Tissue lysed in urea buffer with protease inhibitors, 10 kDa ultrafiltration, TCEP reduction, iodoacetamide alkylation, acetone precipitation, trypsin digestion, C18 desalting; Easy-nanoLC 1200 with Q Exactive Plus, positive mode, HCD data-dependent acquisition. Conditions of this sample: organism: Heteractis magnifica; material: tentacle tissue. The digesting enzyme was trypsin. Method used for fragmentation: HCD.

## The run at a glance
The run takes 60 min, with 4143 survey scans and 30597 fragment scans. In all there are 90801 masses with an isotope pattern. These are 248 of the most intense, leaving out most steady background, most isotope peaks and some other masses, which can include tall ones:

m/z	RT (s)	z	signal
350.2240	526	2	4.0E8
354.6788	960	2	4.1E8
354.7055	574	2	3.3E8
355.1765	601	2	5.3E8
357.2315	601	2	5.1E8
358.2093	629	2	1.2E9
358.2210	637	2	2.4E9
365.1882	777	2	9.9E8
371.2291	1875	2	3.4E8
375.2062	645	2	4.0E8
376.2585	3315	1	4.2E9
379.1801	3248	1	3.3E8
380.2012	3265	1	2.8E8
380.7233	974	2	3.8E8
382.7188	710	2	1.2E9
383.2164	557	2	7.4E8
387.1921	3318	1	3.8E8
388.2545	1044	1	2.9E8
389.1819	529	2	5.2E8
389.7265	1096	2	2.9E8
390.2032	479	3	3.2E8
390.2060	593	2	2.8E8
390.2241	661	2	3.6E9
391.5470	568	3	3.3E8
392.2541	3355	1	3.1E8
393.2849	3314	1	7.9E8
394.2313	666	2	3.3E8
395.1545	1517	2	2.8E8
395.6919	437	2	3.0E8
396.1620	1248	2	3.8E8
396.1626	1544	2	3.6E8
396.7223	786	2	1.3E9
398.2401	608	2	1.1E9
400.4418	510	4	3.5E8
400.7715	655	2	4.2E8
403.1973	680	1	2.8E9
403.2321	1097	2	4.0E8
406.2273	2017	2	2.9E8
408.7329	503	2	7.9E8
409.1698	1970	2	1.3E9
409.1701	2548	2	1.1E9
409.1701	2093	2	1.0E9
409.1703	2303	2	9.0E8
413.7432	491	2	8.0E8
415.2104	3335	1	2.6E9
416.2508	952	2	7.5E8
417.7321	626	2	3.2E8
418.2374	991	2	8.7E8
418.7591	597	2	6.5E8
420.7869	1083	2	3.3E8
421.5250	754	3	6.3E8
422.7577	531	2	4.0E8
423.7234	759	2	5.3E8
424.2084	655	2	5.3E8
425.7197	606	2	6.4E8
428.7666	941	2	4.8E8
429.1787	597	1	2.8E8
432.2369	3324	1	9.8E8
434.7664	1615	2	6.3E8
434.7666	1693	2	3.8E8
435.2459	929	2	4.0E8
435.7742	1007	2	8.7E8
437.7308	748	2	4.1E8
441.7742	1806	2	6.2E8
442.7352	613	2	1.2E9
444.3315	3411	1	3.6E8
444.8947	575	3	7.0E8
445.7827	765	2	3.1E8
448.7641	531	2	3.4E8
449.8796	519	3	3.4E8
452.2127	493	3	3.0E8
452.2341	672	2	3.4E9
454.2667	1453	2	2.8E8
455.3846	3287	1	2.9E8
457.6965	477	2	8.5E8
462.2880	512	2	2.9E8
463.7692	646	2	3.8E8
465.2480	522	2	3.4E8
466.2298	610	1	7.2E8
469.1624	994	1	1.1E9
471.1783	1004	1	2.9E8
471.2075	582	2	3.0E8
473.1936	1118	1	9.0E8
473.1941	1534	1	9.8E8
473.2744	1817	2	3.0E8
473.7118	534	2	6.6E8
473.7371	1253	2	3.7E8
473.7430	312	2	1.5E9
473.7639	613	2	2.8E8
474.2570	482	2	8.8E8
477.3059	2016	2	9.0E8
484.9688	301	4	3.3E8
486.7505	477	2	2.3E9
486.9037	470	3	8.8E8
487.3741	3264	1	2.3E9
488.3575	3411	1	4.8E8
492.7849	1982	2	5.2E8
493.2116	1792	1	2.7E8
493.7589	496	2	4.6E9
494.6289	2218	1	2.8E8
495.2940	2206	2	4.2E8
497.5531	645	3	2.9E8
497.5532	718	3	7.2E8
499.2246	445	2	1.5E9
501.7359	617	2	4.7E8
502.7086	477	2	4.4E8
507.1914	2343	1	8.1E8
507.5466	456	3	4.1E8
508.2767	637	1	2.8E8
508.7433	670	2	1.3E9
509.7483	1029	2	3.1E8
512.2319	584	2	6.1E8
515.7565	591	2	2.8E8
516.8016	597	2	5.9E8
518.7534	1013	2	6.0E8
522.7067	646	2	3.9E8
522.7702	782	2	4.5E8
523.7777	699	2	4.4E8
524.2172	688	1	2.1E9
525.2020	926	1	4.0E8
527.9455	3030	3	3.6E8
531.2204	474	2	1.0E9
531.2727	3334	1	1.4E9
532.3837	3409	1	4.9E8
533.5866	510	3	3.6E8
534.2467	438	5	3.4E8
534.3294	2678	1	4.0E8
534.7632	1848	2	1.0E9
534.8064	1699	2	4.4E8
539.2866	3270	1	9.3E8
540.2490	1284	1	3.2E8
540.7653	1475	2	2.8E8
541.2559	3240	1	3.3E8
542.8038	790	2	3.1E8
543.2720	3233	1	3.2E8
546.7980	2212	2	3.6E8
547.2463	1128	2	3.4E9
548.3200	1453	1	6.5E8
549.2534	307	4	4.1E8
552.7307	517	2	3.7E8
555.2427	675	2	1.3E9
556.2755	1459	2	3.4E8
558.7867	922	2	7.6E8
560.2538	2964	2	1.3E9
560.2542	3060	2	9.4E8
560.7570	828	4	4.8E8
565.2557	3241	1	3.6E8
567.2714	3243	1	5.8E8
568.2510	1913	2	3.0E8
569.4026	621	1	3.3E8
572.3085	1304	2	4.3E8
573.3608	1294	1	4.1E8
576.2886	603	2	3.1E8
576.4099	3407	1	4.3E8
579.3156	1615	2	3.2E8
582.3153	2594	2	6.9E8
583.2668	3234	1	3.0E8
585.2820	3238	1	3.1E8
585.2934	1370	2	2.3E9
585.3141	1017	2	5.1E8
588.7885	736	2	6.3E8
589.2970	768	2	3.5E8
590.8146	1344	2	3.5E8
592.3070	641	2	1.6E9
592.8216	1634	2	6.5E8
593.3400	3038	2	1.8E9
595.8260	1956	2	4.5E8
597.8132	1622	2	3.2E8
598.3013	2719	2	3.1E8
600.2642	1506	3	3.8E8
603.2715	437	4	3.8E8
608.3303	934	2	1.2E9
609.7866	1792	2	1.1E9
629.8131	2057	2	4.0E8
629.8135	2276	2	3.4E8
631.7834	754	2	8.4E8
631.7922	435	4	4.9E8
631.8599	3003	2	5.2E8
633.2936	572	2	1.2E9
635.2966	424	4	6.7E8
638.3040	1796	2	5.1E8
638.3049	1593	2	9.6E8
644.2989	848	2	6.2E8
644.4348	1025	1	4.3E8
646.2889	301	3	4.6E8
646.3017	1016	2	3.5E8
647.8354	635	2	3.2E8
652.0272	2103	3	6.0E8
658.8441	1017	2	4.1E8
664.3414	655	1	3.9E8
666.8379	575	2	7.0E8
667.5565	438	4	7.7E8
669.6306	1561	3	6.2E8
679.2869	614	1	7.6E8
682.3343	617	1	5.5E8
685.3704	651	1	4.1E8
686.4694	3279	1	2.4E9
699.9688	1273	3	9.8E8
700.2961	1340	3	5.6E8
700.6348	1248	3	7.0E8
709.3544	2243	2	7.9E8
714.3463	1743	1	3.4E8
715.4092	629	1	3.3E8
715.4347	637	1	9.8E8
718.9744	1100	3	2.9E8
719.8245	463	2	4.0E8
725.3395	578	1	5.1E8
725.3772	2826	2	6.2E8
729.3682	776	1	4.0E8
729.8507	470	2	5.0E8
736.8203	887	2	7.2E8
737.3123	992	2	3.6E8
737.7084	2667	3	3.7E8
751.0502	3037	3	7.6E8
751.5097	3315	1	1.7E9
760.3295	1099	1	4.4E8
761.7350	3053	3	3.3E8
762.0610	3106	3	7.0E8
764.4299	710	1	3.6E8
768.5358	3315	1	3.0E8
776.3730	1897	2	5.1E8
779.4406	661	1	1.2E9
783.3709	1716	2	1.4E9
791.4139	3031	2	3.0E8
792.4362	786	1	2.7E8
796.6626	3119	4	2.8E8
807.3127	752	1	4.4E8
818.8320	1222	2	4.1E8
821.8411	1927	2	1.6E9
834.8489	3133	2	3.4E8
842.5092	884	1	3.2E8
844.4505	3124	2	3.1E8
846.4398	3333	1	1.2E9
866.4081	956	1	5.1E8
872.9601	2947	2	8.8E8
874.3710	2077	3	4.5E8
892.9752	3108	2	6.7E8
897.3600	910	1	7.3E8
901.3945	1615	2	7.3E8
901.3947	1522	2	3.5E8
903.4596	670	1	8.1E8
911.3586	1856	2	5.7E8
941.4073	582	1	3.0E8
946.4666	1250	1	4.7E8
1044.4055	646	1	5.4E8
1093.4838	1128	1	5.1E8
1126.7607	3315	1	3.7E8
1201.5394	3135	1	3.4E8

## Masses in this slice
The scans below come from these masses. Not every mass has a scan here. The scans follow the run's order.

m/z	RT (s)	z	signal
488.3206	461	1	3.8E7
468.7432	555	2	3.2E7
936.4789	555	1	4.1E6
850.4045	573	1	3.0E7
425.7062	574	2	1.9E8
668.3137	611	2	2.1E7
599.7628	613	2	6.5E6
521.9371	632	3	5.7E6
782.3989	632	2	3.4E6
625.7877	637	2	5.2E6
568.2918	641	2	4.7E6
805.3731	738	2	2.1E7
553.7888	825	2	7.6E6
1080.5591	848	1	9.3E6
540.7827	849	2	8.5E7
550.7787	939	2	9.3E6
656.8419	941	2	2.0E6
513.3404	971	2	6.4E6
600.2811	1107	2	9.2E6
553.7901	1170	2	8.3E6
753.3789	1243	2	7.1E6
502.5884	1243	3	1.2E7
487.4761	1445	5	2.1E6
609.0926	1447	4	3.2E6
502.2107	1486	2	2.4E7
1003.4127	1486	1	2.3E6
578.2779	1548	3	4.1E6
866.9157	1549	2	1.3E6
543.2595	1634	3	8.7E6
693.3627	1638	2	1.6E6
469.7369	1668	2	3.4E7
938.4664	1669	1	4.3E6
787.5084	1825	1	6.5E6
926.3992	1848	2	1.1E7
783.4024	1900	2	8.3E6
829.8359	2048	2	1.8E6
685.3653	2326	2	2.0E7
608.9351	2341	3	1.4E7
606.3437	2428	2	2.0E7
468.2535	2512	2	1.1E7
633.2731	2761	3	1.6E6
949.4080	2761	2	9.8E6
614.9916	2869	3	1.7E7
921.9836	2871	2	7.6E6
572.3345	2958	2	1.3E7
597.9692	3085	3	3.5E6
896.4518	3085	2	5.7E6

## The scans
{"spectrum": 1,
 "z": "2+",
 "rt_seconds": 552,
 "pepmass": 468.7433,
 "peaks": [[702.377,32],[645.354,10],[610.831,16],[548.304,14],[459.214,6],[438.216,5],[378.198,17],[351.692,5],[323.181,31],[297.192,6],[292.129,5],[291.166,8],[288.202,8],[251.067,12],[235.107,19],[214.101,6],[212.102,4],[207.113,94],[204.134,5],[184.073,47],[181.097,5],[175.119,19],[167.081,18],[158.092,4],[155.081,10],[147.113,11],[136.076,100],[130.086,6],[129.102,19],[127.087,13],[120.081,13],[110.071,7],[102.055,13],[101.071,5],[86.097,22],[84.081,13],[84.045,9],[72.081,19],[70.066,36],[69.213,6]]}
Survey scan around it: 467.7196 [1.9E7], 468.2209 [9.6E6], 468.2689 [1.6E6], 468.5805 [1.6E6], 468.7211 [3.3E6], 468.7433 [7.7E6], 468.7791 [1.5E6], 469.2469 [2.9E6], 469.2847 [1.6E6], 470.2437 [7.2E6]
ID: AYGPGLSSGK (99%)
Interpreted peaks:
70.066,imm. P
84.081,imm. K-NH3
86.097,imm. L/I
127.087,GP-CO internal
129.102,y1-H2O
130.086,y1-NH3
136.076,imm. Y
147.113,y1
155.081,GP internal
204.134,y2
207.113,a2
212.102,GPG internal
235.107,b2
291.166,y3
292.129,b3
323.181,y7 2+
351.692,y8 2+
378.198,y4
548.304,y6
645.354,y7
702.377,y8

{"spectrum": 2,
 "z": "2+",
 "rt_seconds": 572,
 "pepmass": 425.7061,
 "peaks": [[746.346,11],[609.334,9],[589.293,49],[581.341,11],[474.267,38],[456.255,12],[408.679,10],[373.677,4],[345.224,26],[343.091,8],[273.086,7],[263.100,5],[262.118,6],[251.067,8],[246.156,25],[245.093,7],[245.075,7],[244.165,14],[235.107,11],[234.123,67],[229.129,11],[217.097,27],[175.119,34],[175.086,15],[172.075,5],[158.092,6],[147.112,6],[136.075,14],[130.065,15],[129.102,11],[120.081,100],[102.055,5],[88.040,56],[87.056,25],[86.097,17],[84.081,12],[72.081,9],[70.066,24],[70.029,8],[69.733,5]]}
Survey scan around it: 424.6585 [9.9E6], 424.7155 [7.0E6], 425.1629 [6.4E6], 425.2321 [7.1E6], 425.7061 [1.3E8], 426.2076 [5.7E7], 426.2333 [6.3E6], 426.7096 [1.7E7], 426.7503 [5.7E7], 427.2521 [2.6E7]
ID: NFDEVAR (98%)
Interpreted peaks:
72.081,imm. V
87.056,a1
88.040,imm. D
102.055,imm. E
120.081,imm. F
158.092,y1-NH3
175.119,y1
229.129,y2-NH3
234.123,a2
235.107,FD-CO internal
245.075,DE internal
245.093,b2-NH3
246.156,y2
262.118,b2
263.100,FD internal
345.224,y3
456.255,y4-H2O
474.267,y4
589.293,y5

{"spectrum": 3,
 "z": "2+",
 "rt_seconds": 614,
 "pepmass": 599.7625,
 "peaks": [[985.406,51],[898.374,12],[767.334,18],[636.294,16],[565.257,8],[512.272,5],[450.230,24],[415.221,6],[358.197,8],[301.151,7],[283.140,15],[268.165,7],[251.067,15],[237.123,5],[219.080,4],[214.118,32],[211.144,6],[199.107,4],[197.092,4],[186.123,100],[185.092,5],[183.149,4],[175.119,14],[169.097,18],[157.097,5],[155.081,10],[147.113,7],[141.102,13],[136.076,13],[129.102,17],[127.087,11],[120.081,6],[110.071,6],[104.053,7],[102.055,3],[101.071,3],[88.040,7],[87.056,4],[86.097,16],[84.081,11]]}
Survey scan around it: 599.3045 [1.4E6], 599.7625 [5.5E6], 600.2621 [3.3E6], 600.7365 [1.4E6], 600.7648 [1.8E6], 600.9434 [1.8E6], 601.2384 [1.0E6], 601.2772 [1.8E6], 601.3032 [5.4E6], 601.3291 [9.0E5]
ID: NVSMMADSTSR (99%)
Interpreted peaks:
87.056,a1
88.040,imm. D
104.053,imm. M
175.119,y1
186.123,a2
197.092,b2-NH3
214.118,b2
219.080,SM internal
283.140,b3-H2O
301.151,b3
450.230,y4
565.257,y5
636.294,y6
767.334,y7
898.374,y8
985.406,y9

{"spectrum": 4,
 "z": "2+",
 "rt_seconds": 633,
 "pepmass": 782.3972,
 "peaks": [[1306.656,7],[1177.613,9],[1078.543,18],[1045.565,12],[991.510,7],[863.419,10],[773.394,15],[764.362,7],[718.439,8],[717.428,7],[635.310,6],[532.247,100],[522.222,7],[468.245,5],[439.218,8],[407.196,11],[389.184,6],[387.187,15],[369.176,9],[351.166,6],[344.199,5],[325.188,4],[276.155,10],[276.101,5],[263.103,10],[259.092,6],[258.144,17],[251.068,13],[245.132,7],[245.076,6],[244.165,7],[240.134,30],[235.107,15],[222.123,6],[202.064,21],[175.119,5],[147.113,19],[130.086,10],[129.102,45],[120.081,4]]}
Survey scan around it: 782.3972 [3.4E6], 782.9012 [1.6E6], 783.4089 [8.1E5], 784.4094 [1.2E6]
ID: EKEVSKVEIDMEK (90%)
Interpreted peaks:
129.102,y1-H2O
130.086,y1-NH3
147.113,y1
240.134,b2-H2O
258.144,b2
276.155,y2
369.176,b3-H2O
387.187,b3
389.184,y3-H2O
407.196,y3
468.245,b4-H2O
522.222,y4
635.310,y5
773.394,p-H2O 2+
863.419,y7
991.510,y8
1078.543,y9
1177.613,y10
1306.656,y11

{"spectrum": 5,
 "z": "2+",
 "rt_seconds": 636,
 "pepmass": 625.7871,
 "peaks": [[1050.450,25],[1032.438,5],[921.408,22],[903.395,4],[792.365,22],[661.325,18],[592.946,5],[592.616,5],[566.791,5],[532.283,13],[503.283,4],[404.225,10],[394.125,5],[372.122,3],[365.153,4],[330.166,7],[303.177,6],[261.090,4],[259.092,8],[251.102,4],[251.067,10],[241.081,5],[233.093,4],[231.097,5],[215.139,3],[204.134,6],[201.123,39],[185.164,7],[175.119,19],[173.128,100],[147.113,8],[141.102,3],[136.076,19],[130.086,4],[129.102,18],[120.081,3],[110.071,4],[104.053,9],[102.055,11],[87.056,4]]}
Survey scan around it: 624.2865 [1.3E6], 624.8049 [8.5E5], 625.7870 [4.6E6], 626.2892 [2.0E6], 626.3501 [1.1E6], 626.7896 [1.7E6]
ID: no peptide assigned

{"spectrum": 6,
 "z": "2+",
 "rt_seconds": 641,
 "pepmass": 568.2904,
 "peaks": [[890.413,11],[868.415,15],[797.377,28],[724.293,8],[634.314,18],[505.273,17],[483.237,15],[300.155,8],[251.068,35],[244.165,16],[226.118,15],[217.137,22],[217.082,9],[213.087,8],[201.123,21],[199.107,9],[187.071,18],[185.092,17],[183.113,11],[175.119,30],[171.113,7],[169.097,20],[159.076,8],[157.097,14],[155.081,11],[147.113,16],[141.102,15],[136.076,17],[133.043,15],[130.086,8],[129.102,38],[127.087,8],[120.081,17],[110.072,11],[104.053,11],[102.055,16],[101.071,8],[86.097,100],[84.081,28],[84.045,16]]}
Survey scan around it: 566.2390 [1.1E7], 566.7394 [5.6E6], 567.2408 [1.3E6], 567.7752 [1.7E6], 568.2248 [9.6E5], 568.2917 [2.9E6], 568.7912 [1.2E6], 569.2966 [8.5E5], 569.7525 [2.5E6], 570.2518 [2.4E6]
ID: LGPAYETGATR (99%)
Interpreted peaks:
84.045,imm. E-H2O
86.097,imm. L/I
102.055,imm. E
136.076,imm. Y
171.113,b2
175.119,y1
226.118,GPA internal
483.237,y9 2+
505.273,y5
634.314,y6
797.377,y7
868.415,y8

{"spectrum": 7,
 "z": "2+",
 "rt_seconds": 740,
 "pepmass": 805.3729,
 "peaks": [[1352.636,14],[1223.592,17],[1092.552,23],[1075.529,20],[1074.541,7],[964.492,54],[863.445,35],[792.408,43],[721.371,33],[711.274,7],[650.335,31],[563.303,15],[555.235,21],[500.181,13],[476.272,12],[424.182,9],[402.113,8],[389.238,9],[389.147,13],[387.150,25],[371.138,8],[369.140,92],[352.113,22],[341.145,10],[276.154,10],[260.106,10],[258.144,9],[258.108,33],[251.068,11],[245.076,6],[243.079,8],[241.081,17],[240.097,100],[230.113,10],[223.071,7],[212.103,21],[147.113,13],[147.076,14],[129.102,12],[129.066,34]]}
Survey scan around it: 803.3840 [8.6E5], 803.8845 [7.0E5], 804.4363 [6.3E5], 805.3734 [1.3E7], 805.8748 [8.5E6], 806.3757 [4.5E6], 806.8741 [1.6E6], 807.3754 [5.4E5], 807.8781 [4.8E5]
ID: EQEMQTAAASSSLEK (99%)
Interpreted peaks:
129.102,y1-H2O
147.113,y1
230.113,a2
240.097,b2-H2O
241.081,b2-NH3
258.108,b2
258.144,y2-H2O
260.106,MQ internal
276.154,y2
369.140,b3-H2O
371.138,QEM-H2O internal
387.150,b3
389.147,QEM internal
389.238,y3
476.272,y4
500.181,b4-H2O
563.303,y5
650.335,y6
721.371,y7
792.408,y8
863.445,y9
964.492,y10
1074.541,y11-H2O
1075.529,y11-NH3
1092.552,y11
1223.592,y12
1352.636,y13

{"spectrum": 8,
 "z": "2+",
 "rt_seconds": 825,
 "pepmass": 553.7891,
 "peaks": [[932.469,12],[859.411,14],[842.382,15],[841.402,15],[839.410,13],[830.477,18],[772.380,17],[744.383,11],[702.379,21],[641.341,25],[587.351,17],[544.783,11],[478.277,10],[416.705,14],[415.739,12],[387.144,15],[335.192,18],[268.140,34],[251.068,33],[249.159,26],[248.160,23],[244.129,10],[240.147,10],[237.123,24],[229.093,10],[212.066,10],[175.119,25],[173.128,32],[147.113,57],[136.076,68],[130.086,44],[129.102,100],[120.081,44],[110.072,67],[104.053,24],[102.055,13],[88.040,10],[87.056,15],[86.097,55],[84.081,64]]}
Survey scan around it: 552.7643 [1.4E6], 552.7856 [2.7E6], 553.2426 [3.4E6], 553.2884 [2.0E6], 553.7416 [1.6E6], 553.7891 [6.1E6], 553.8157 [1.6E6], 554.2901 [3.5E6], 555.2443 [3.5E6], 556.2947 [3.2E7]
ID: [Gln->pyro-Glu]-QRPLYMSTK (99%)
Interpreted peaks:
84.081,imm. K-NH3
86.097,imm. L/I
104.053,imm. M
129.102,y1-H2O
130.086,y1-NH3
136.076,imm. Y
147.113,y1
240.147,a2
248.160,y2
268.140,b2
335.192,y3
478.277,b4
544.783,p-H2O 2+
641.341,b5
744.383,a6
772.380,b6
841.402,b7-H2O
842.382,b7-NH3
859.411,b7

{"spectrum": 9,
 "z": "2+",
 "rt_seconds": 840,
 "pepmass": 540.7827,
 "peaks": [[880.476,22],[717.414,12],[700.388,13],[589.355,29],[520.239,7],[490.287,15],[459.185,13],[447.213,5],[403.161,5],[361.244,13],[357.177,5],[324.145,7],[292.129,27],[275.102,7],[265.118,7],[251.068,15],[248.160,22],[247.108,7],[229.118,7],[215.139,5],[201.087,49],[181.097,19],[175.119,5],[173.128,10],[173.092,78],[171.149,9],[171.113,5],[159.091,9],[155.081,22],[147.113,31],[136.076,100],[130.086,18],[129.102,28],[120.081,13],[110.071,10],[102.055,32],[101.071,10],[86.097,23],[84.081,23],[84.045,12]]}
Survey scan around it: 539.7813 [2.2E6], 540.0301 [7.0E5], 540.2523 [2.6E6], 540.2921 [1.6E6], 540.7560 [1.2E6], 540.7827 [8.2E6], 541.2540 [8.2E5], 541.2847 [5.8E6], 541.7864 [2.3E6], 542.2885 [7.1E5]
ID: AEYQVEITK (99%)
Interpreted peaks:
84.045,imm. E-H2O
84.081,imm. K-NH3
86.097,imm. L/I
101.071,imm. Q
102.055,imm. E
129.102,y1-H2O
130.086,y1-NH3
136.076,imm. Y
147.113,y1
173.092,a2
201.087,b2
215.139,IT internal
229.118,VE internal
248.160,y2
292.129,YQ internal
357.177,QVE internal
361.244,y3
490.287,y4
520.239,EYQV internal
589.355,y5
700.388,y6-NH3
717.414,y6
880.476,y7

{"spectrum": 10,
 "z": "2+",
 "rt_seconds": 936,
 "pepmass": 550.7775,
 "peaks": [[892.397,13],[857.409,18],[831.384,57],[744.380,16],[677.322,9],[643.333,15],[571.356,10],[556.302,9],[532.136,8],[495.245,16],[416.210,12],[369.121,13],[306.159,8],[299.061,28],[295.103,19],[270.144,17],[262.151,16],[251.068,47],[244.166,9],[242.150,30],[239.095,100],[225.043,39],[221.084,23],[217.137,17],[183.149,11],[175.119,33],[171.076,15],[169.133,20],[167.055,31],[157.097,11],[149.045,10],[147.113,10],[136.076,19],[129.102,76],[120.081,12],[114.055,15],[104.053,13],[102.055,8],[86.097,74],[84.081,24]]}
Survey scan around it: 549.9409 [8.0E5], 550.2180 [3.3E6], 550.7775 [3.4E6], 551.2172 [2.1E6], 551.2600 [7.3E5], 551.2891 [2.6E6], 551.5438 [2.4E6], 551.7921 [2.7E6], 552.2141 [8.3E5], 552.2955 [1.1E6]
ID: [Acetyl]-AGVSTSHLMR (99%)
Interpreted peaks:
86.097,imm. L/I
104.053,imm. M
114.055,b1
171.076,b2
175.119,y1
242.150,a3
270.144,b3
306.159,y2
416.210,y7 2+
556.302,y4
643.333,y5
744.380,y6

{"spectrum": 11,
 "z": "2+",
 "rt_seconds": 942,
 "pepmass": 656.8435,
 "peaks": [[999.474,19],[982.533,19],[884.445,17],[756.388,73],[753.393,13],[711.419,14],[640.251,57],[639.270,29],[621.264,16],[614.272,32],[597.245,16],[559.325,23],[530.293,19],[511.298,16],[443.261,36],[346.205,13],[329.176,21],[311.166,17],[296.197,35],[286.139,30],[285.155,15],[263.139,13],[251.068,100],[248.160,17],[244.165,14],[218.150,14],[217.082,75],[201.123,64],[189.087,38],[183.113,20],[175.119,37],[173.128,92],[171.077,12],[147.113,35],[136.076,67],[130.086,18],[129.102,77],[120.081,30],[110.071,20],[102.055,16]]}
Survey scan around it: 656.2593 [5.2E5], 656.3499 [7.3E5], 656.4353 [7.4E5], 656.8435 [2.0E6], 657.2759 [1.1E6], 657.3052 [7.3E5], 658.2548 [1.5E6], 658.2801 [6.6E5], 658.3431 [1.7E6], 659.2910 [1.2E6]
ID: SIIDGAPESPQAK (99%)
Interpreted peaks:
102.055,imm. E
129.102,y1-H2O
130.086,y1-NH3
147.113,y1
173.128,a2
183.113,b2-H2O
201.123,b2
218.150,y2
286.139,IDG internal
296.197,b3-H2O
346.205,y3
443.261,y4
530.293,y5
756.388,y7
884.445,y9
999.474,y10

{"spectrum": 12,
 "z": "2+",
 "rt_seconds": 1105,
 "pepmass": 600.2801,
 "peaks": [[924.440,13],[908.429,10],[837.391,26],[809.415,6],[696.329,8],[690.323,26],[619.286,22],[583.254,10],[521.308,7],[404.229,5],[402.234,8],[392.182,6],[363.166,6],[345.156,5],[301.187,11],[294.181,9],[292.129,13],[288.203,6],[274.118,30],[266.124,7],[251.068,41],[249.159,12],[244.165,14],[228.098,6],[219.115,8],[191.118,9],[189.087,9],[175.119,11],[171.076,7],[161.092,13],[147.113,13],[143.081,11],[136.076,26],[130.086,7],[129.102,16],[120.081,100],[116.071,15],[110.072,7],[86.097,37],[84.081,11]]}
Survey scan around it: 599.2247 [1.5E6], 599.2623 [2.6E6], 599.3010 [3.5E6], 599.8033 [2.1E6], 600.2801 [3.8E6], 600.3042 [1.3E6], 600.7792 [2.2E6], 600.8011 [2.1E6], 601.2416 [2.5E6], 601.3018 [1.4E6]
ID: GSFAFAGC[Carbamidomethyl]TGPK (99%)
Interpreted peaks:
84.081,imm. K-NH3
120.081,imm. F
129.102,y1-H2O
130.086,y1-NH3
147.113,y1
244.165,y2
274.118,b3-H2O
292.129,b3
301.187,y3
345.156,b4-H2O
363.166,b4
402.234,y4
619.286,y6
690.323,y7
837.391,y8
908.429,y9

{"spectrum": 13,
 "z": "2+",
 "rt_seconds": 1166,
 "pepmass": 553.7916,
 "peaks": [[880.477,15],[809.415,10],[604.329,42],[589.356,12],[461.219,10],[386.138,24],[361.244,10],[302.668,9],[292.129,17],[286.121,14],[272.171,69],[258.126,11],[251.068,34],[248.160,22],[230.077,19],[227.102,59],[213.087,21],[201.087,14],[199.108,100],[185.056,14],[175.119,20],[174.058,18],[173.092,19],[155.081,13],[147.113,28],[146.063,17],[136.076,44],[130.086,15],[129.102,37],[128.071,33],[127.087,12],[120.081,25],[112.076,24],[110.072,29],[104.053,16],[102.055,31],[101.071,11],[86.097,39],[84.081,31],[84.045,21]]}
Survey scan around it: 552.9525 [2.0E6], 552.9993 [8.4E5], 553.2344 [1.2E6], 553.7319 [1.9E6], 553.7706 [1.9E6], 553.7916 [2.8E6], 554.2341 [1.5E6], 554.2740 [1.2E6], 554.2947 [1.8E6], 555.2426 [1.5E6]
Relative to scan 9, this peptide measures about 26.02 Da heavier. Shared peaks include scan 9's y1, y2, y3, y5 and y7. Moved by the same mass: scan 9's b2 to 227.102.
ID: [Delta:H(2)C(2)]-AEYQVEITK (80%)
Interpreted peaks:
84.045,imm. E-H2O
84.081,imm. K-NH3
86.097,imm. L/I
101.071,imm. Q
102.055,imm. E
129.102,y1-H2O
130.086,y1-NH3
136.076,imm. Y
147.113,y1
199.108,a2
227.102,b2
248.160,y2
361.244,y3
589.356,y5
880.477,y7

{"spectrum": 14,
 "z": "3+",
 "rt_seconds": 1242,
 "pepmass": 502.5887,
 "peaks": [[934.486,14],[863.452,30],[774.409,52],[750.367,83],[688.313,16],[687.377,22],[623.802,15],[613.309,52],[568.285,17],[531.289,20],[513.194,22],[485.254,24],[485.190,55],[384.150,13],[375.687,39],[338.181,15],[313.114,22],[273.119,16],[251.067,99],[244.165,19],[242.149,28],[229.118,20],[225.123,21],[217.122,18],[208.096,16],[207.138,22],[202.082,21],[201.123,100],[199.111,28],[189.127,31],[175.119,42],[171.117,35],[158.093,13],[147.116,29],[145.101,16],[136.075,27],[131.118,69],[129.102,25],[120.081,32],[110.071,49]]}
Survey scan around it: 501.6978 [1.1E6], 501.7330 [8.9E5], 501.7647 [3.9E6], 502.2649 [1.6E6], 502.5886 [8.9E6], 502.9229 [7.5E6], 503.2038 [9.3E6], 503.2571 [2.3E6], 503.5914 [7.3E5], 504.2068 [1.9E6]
ID: LQESNALHQFYR (99%)
Interpreted peaks:
110.071,imm. H
120.081,imm. F
136.075,imm. Y
158.093,y1-NH3
175.119,y1
202.082,SN internal
225.123,b2-NH3
242.149,b2
273.119,SNA internal
338.181,y2
375.687,y5 2+
485.254,y3
568.285,y9 2+
613.309,y4
623.802,y10-H2O 2+
750.367,y5
863.452,y6
934.486,y7

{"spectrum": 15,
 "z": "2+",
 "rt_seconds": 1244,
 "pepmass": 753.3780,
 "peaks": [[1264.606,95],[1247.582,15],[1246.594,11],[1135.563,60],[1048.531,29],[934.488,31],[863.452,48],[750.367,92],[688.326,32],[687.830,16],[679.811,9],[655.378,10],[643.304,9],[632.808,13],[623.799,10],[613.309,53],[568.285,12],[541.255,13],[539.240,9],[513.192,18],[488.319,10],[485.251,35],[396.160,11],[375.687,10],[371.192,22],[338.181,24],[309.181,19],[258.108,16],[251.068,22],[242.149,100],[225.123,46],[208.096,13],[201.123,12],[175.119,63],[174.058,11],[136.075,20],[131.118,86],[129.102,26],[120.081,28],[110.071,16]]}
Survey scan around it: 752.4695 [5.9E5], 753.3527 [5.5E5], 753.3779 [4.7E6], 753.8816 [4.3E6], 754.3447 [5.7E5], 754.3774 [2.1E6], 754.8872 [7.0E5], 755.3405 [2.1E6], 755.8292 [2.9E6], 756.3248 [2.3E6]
Same neutral mass as scan 14, at another charge and at about the same time. Recurring here: scan 14's y1, y2, y3, y4, y5, y6, y7 and y9 2+.
ID: LQESNALHQFYR (99%)
Interpreted peaks:
110.071,imm. H
120.081,imm. F
136.075,imm. Y
175.119,y1
225.123,b2-NH3
242.149,b2
258.108,QE internal
338.181,y2
371.192,b3
485.251,y3
568.285,y9 2+
613.309,y4
623.799,y10-H2O 2+
632.808,y10 2+
643.304,b6
687.830,y11-H2O 2+
688.326,y11-NH3 2+
750.367,y5
863.452,y6
934.488,y7
1048.531,y8
1135.563,y9
1246.594,y10-H2O
1247.582,y10-NH3
1264.606,y10

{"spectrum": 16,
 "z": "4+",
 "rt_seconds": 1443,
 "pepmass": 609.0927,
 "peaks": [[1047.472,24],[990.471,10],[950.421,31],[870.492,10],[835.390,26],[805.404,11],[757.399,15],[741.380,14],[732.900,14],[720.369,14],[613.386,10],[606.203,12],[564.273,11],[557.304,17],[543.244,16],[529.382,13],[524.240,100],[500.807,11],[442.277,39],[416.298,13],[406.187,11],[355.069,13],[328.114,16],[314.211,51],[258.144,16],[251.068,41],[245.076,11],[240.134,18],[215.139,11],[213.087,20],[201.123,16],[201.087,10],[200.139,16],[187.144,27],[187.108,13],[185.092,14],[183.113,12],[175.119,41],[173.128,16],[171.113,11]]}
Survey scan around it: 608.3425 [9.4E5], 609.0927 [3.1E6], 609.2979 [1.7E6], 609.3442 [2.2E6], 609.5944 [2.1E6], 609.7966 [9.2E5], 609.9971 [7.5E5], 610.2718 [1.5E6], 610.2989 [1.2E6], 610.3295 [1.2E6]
ID: VTALKDELVASQHEQSPAIIKR (90%)
Interpreted peaks:
173.128,a2
175.119,y1
183.113,b2-H2O
200.139,y3-NH3 2+
201.123,b2
240.134,VAS-H2O internal
258.144,VAS internal
416.298,y3
529.382,y4
732.900,y13 2+
870.492,b8

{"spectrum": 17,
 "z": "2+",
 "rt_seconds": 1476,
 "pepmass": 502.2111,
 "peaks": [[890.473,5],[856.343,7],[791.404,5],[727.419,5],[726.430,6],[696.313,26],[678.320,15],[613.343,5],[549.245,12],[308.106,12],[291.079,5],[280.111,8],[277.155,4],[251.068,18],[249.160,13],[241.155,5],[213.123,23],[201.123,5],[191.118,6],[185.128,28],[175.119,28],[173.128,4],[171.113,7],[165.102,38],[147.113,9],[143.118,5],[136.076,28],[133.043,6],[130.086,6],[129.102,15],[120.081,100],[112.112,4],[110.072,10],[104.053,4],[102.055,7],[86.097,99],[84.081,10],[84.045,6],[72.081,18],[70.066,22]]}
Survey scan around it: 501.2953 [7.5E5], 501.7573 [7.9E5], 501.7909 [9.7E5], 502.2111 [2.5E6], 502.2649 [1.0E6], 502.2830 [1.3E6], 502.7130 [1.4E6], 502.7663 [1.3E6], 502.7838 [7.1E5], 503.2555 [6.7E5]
ID: FC[Carbamidomethyl]FC[Carbamidomethyl]VDR (98%)
Interpreted peaks:
72.081,imm. V
120.081,imm. F
133.043,imm. C(cam)
175.119,y1
280.111,a2
308.106,b2
549.245,y4
696.313,y5
856.343,y6

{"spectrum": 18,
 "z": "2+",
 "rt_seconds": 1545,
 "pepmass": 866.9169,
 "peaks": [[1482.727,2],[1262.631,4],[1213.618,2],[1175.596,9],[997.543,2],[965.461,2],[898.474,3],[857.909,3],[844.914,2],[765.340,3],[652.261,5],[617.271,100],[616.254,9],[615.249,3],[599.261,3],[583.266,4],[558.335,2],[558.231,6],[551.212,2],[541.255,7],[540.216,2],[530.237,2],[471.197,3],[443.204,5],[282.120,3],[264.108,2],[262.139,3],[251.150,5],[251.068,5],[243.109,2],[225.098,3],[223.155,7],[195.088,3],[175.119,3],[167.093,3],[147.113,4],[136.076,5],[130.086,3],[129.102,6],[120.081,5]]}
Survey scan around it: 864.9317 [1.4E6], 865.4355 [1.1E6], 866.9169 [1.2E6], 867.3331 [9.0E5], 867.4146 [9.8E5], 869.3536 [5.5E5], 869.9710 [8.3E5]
ID: FEGHSPITVITC[Carbamidomethyl]EDK (99%)
Interpreted peaks:
120.081,imm. F
129.102,y1-H2O
130.086,y1-NH3
147.113,y1
262.139,y2
264.108,GHS-H2O internal
282.120,GHS internal
443.204,a4
471.197,b4
530.237,a5
540.216,b5-H2O
551.212,y4
558.231,b5
652.261,y5
765.340,y6
857.909,p-H2O 2+
965.461,y8
1175.596,y10
1262.631,y11

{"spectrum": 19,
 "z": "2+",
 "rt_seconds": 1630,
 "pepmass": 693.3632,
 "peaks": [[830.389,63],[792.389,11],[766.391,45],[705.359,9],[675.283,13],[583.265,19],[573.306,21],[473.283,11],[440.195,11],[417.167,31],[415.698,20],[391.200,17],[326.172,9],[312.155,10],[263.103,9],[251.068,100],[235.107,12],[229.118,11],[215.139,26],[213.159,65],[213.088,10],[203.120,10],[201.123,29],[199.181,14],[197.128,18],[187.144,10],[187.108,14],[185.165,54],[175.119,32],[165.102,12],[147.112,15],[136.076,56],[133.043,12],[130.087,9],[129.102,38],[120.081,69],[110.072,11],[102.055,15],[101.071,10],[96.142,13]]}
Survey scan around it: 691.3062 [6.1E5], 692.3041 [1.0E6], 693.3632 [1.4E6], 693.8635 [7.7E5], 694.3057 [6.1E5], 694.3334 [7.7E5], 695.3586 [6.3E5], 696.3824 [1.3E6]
ID: VLLTEPPMNPM[Oxidation]K (85%)
Interpreted peaks:
102.055,imm. E
129.102,y1-H2O
130.087,y1-NH3
147.112,y1
185.165,a2
213.159,b2
391.200,y3
415.698,y7 2+
440.195,PPMN internal
766.391,y7-CH4SO
830.389,y7

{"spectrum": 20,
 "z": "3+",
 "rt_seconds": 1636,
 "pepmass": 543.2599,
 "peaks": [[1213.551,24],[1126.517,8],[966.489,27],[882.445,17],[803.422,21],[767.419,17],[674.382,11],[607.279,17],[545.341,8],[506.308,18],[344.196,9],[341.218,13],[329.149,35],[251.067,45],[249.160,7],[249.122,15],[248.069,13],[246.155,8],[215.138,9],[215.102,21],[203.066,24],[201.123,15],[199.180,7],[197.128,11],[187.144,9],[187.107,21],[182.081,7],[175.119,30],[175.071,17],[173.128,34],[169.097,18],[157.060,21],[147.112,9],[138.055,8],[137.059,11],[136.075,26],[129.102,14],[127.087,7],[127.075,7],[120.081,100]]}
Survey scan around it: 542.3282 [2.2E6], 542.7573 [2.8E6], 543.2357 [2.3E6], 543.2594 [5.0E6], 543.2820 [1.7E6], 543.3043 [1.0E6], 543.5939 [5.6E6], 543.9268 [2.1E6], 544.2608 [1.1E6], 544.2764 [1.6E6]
ID: VDSISC[Carbamidomethyl]YEEELKR (99%)
Interpreted peaks:
136.075,imm. Y
175.119,y1
187.107,a2
215.102,b2
545.341,y4
607.279,y9 2+
674.382,y5
803.422,y6
966.489,y7
1126.517,y8
1213.551,y9

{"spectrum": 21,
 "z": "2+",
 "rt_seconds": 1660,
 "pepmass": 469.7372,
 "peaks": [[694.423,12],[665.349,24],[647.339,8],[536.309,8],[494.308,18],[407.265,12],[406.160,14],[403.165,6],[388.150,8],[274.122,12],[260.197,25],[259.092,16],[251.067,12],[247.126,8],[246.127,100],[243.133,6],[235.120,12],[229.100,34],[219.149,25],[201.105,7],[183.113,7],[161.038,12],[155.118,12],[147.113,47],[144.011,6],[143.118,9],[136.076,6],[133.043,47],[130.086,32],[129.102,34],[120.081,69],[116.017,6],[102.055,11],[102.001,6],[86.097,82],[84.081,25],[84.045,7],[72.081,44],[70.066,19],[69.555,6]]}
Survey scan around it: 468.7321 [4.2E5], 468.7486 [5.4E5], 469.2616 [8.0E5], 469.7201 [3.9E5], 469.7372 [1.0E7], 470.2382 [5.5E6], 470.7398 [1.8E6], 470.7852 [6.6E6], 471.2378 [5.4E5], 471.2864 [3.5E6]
ID: C[Carbamidomethyl]LEEFLK (95%)
Interpreted peaks:
84.045,imm. E-H2O
84.081,imm. K-NH3
86.097,imm. L/I
102.055,imm. E
120.081,imm. F
129.102,y1-H2O
130.086,y1-NH3
133.043,a1
147.113,y1
243.133,LE internal
246.127,a2
259.092,EE internal
260.197,y2
274.122,b2
388.150,EEF-H2O internal
403.165,b3
406.160,EEF internal
407.265,y3
536.309,y4
647.339,y5-H2O
665.349,y5

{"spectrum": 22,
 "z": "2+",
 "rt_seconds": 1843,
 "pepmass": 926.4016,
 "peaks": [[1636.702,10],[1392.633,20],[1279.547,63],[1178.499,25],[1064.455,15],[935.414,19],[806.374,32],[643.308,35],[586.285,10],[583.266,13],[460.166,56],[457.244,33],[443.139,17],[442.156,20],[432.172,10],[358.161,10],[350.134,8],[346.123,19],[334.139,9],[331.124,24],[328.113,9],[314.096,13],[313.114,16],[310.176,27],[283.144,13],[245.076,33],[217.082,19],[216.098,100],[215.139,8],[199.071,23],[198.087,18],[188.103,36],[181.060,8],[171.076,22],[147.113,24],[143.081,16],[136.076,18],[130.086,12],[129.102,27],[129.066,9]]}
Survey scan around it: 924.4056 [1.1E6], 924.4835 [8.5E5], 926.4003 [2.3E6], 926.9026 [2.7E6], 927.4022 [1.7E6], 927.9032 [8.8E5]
ID: none found

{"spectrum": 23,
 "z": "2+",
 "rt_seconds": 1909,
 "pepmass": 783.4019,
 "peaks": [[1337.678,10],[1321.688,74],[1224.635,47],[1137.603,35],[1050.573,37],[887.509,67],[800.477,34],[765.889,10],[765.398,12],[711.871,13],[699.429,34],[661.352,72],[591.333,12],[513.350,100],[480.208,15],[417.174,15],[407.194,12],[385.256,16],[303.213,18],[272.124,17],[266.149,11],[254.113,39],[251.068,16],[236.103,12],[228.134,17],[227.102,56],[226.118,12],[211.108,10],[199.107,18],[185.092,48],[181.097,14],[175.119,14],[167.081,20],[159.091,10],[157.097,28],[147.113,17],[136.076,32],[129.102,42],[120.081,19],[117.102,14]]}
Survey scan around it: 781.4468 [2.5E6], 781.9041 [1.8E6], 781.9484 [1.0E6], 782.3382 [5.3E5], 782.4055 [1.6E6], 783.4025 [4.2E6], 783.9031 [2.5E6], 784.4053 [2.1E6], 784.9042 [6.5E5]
ID: [Acetyl]-TTPSSYSTWPIRK (99%)
Interpreted peaks:
129.102,y1-H2O
136.076,imm. Y
147.113,y1
157.097,PS-CO internal
159.091,imm. W
167.081,PS-H2O internal
181.097,TP-H2O internal
185.092,PS internal
199.107,TP internal
227.102,b2-H2O
254.113,PSS-H2O internal
272.124,PSS internal
303.213,y2
513.350,y4
661.352,y11 2+
699.429,y5
711.871,y12 2+
800.477,y6
887.509,y7
1050.573,y8
1137.603,y9
1224.635,y10
1321.688,y11

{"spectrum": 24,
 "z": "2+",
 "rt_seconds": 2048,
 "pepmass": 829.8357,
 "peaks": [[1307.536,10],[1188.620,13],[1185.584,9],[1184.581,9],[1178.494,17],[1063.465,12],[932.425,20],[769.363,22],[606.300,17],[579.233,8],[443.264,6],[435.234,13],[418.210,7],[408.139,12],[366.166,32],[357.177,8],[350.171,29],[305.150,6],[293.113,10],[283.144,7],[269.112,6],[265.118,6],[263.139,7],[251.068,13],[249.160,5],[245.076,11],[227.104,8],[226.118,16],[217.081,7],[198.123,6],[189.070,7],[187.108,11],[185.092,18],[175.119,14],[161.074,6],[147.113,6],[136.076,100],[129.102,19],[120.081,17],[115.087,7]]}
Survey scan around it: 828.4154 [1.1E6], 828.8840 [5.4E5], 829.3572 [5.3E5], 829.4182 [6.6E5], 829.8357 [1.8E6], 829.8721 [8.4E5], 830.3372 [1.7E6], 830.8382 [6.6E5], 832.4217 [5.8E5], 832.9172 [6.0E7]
ID: GMYEDMYYGNPYR (99%)
Interpreted peaks:
136.076,imm. Y
161.074,a2
175.119,y1
189.070,b2
217.081,ED-CO internal
245.076,ED internal
265.118,YE-CO internal
293.113,YE internal
408.139,YED internal
418.210,y3-NH3
435.234,y3
606.300,y5
769.363,y6
932.425,y7
1063.465,y8
1178.494,y9
1307.536,y10

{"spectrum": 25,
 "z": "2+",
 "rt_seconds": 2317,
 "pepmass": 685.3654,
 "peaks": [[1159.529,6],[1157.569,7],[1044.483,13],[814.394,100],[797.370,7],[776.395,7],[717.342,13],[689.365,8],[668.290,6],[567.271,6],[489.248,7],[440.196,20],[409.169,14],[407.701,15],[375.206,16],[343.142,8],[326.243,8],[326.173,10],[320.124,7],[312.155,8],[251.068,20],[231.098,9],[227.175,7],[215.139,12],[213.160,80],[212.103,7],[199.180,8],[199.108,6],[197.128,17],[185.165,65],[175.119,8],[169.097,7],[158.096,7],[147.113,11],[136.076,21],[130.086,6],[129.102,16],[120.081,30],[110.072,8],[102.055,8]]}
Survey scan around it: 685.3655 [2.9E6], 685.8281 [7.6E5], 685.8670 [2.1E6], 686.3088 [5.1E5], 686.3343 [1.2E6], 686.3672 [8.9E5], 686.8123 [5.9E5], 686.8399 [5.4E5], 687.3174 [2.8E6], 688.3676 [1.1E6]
Against scan 19, this peptide measures about 16.00 Da lighter. Shared peaks include scan 19's b2 and y1. Moved by the same mass, divided by the ion's charge: that scan's y3 to 375.206, y7 to 814.394, y7 2+ to 407.701.
ID: VLLTEPPMNPMK (99%)
Interpreted peaks:
102.055,imm. E
129.102,y1-H2O
130.086,y1-NH3
147.113,y1
185.165,a2
197.128,LT-H2O internal
199.180,LL-CO internal
212.103,NP internal
213.160,b2
215.139,LT internal
227.175,LL internal
231.098,TE internal
326.243,b3
343.142,PMN internal
375.206,y3
407.701,y7 2+
440.196,PPMN internal
489.248,y4
668.290,PPMNPM internal
717.342,y6
797.370,y7-NH3
814.394,y7
1044.483,y9
1157.569,y10

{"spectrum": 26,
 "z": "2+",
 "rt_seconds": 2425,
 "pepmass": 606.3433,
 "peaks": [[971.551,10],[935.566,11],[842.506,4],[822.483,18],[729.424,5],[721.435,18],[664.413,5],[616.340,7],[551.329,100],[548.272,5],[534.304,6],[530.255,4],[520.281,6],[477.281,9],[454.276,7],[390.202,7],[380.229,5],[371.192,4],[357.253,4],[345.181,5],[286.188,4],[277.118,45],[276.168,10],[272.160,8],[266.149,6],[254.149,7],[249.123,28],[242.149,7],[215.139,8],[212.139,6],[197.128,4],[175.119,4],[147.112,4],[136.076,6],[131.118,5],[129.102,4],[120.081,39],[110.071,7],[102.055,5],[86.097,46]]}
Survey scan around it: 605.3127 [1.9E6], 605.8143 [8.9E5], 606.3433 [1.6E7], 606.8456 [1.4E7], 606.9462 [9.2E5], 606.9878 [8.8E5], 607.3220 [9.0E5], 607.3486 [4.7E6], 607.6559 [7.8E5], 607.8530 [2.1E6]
ID: none found

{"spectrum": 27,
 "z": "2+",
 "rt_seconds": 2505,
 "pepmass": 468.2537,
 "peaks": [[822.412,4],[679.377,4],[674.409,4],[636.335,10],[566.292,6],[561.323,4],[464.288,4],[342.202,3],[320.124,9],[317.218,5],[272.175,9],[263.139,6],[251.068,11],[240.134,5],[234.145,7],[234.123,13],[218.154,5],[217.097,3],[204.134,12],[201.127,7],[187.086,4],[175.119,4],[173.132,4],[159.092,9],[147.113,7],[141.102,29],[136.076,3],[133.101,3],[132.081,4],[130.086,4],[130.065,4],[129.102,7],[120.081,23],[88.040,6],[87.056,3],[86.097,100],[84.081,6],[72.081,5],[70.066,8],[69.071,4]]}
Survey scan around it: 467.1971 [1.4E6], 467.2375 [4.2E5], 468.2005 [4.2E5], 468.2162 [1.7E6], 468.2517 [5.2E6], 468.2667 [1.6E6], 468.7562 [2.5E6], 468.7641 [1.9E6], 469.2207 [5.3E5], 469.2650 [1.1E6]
ID: IWGDFLGK (95%)
Interpreted peaks:
84.081,imm. K-NH3
86.097,imm. L/I
88.040,imm. D
120.081,imm. F
129.102,y1-H2O
130.086,y1-NH3
147.113,y1
159.092,imm. W
204.134,y2
272.175,a2
317.218,y3
320.124,GDF internal
464.288,y4
636.335,y6
822.412,y7

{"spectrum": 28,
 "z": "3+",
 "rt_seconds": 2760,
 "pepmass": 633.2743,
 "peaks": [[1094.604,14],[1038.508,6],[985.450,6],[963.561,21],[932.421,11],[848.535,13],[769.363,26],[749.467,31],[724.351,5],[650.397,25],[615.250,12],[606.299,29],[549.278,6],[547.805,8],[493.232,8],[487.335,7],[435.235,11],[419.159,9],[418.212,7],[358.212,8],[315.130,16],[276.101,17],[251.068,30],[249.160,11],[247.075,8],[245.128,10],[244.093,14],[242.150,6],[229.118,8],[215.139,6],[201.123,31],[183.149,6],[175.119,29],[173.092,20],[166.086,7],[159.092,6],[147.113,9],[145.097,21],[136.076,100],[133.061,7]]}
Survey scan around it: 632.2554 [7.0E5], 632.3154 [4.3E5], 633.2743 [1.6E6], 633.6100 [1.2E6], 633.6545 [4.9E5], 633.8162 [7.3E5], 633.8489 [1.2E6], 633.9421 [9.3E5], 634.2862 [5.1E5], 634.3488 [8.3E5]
ID: DQAMYEDLYYGNPYR (99%)
Interpreted peaks:
136.076,imm. Y
175.119,y1
244.093,b2
315.130,b3
418.212,y3-NH3
435.235,y3
549.278,y4
606.299,y5
769.363,y6
932.421,y7

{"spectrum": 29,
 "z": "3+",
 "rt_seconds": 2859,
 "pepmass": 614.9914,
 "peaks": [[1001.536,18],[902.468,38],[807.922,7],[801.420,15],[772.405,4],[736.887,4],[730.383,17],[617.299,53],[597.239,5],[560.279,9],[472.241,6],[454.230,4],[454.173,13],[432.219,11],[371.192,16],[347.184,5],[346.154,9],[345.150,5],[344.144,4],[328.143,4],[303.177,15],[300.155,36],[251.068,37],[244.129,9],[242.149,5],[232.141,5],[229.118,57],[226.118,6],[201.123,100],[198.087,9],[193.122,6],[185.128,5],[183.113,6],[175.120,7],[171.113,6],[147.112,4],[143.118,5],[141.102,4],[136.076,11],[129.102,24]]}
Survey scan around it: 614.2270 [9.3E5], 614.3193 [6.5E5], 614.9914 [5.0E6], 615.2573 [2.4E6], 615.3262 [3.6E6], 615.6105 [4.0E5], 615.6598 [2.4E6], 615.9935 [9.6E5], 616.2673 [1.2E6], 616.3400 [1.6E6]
ID: DLAAVEDKVTALGQEAGR (99%)
Interpreted peaks:
143.118,AV-CO internal
171.113,AV internal
175.120,y1
185.128,LA internal
201.123,a2
229.118,b2
232.141,y2
242.149,AAV internal
244.129,DK internal
300.155,b3
303.177,y3
344.144,VED internal
371.192,b4
432.219,y4
472.241,VEDK internal
560.279,y5
617.299,y6
730.383,y7
736.887,y14 2+
772.405,y15 2+
801.420,y8
807.922,y16 2+
902.468,y9
1001.536,y10

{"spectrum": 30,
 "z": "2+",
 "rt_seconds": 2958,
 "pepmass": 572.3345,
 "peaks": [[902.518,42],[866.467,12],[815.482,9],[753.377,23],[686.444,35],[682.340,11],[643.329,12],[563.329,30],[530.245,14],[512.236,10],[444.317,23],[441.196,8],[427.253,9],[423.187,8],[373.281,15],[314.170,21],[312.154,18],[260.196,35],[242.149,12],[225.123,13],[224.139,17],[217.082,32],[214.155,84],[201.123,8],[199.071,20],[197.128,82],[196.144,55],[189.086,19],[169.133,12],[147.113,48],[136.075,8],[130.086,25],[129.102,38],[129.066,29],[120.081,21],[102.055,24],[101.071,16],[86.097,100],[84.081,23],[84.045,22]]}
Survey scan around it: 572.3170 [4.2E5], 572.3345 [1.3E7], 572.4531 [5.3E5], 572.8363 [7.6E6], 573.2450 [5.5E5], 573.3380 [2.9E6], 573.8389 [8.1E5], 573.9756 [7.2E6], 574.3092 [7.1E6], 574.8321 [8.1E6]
ID: QISELEALLK (99%)
Interpreted peaks:
84.045,imm. E-H2O
84.081,imm. K-NH3
86.097,imm. L/I
101.071,a1
102.055,imm. E
129.102,y1-H2O
130.086,y1-NH3
147.113,y1
189.086,SE-CO internal
199.071,SE-H2O internal
201.123,IS internal
214.155,a2
217.082,SE internal
224.139,b2-H2O
225.123,b2-NH3
242.149,b2
260.196,y2
312.154,b3-NH3
314.170,LEA internal
373.281,y3
427.253,LEAL internal
441.196,b4-NH3
444.317,y4
563.329,p-H2O 2+
682.340,b6-H2O
686.444,y6
753.377,b7-H2O
815.482,y7
866.467,b8-H2O
902.518,y8

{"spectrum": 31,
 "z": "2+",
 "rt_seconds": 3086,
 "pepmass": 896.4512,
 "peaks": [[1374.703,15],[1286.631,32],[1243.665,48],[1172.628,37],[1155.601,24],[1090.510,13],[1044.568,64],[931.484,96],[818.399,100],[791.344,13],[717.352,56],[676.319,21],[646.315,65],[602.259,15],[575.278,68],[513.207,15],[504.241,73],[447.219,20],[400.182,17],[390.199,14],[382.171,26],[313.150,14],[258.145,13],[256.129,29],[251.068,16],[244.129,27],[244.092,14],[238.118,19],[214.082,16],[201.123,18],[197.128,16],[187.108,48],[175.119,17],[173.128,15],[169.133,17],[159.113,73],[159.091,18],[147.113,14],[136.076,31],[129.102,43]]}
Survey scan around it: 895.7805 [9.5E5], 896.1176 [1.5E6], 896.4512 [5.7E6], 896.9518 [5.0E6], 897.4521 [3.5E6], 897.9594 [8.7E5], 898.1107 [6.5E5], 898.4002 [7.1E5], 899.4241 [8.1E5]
ID: SVGSSMAQLLTAAAGGNEK (99%)
Interpreted peaks:
129.102,y1-H2O
147.113,y1
159.113,a2
187.108,b2
244.092,NE internal
244.129,b3
258.145,y2-H2O
313.150,b4-H2O
390.199,y3
400.182,b5-H2O
447.219,y4
504.241,y5
575.278,y6
602.259,b7-H2O
646.315,y7
717.352,y8
818.399,y9
931.484,y10
1044.568,y11
1155.601,y12-NH3
1172.628,y12
1243.665,y13
1374.703,y14

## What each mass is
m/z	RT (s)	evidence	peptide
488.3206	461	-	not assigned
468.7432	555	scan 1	AYGPGLSSGK
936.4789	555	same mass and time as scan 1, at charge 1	AYGPGLSSGK
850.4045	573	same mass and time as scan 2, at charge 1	NFDEVAR
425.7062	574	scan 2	NFDEVAR
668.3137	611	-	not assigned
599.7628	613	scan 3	NVSMMADSTSR
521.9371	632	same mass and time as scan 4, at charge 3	EKEVSKVEIDMEK
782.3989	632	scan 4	EKEVSKVEIDMEK
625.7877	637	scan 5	not assigned
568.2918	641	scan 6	LGPAYETGATR
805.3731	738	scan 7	EQEMQTAAASSSLEK
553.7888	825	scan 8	[Gln->pyro-Glu]-QRPLYMSTK
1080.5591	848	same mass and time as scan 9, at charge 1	AEYQVEITK
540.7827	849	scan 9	AEYQVEITK
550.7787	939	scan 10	[Acetyl]-AGVSTSHLMR
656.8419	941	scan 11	SIIDGAPESPQAK
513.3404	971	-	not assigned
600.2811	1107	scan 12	GSFAFAGC[Carbamidomethyl]TGPK
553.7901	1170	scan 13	[Delta:H(2)C(2)]-AEYQVEITK (uncertain)
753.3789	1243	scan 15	LQESNALHQFYR
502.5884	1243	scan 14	LQESNALHQFYR
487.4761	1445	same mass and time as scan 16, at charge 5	VTALKDELVASQHEQSPAIIKR
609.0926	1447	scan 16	VTALKDELVASQHEQSPAIIKR
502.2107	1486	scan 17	FC[Carbamidomethyl]FC[Carbamidomethyl]VDR
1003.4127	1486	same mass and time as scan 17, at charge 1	FC[Carbamidomethyl]FC[Carbamidomethyl]VDR
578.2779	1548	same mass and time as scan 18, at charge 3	FEGHSPITVITC[Carbamidomethyl]EDK
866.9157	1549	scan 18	FEGHSPITVITC[Carbamidomethyl]EDK
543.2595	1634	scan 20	VDSISC[Carbamidomethyl]YEEELKR
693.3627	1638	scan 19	VLLTEPPMNPM[Oxidation]K
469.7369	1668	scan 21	C[Carbamidomethyl]LEEFLK
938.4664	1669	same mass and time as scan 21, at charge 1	C[Carbamidomethyl]LEEFLK
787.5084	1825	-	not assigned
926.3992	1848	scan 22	not assigned
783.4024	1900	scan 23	[Acetyl]-TTPSSYSTWPIRK
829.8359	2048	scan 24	GMYEDMYYGNPYR
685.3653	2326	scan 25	VLLTEPPMNPMK
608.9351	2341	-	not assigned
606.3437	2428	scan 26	not assigned
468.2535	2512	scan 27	IWGDFLGK
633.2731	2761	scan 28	DQAMYEDLYYGNPYR
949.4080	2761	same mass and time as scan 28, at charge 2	DQAMYEDLYYGNPYR
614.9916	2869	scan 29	DLAAVEDKVTALGQEAGR
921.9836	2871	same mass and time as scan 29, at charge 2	DLAAVEDKVTALGQEAGR
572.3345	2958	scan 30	QISELEALLK
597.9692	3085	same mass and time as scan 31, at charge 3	SVGSSMAQLLTAAAGGNEK
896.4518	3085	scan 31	SVGSSMAQLLTAAAGGNEK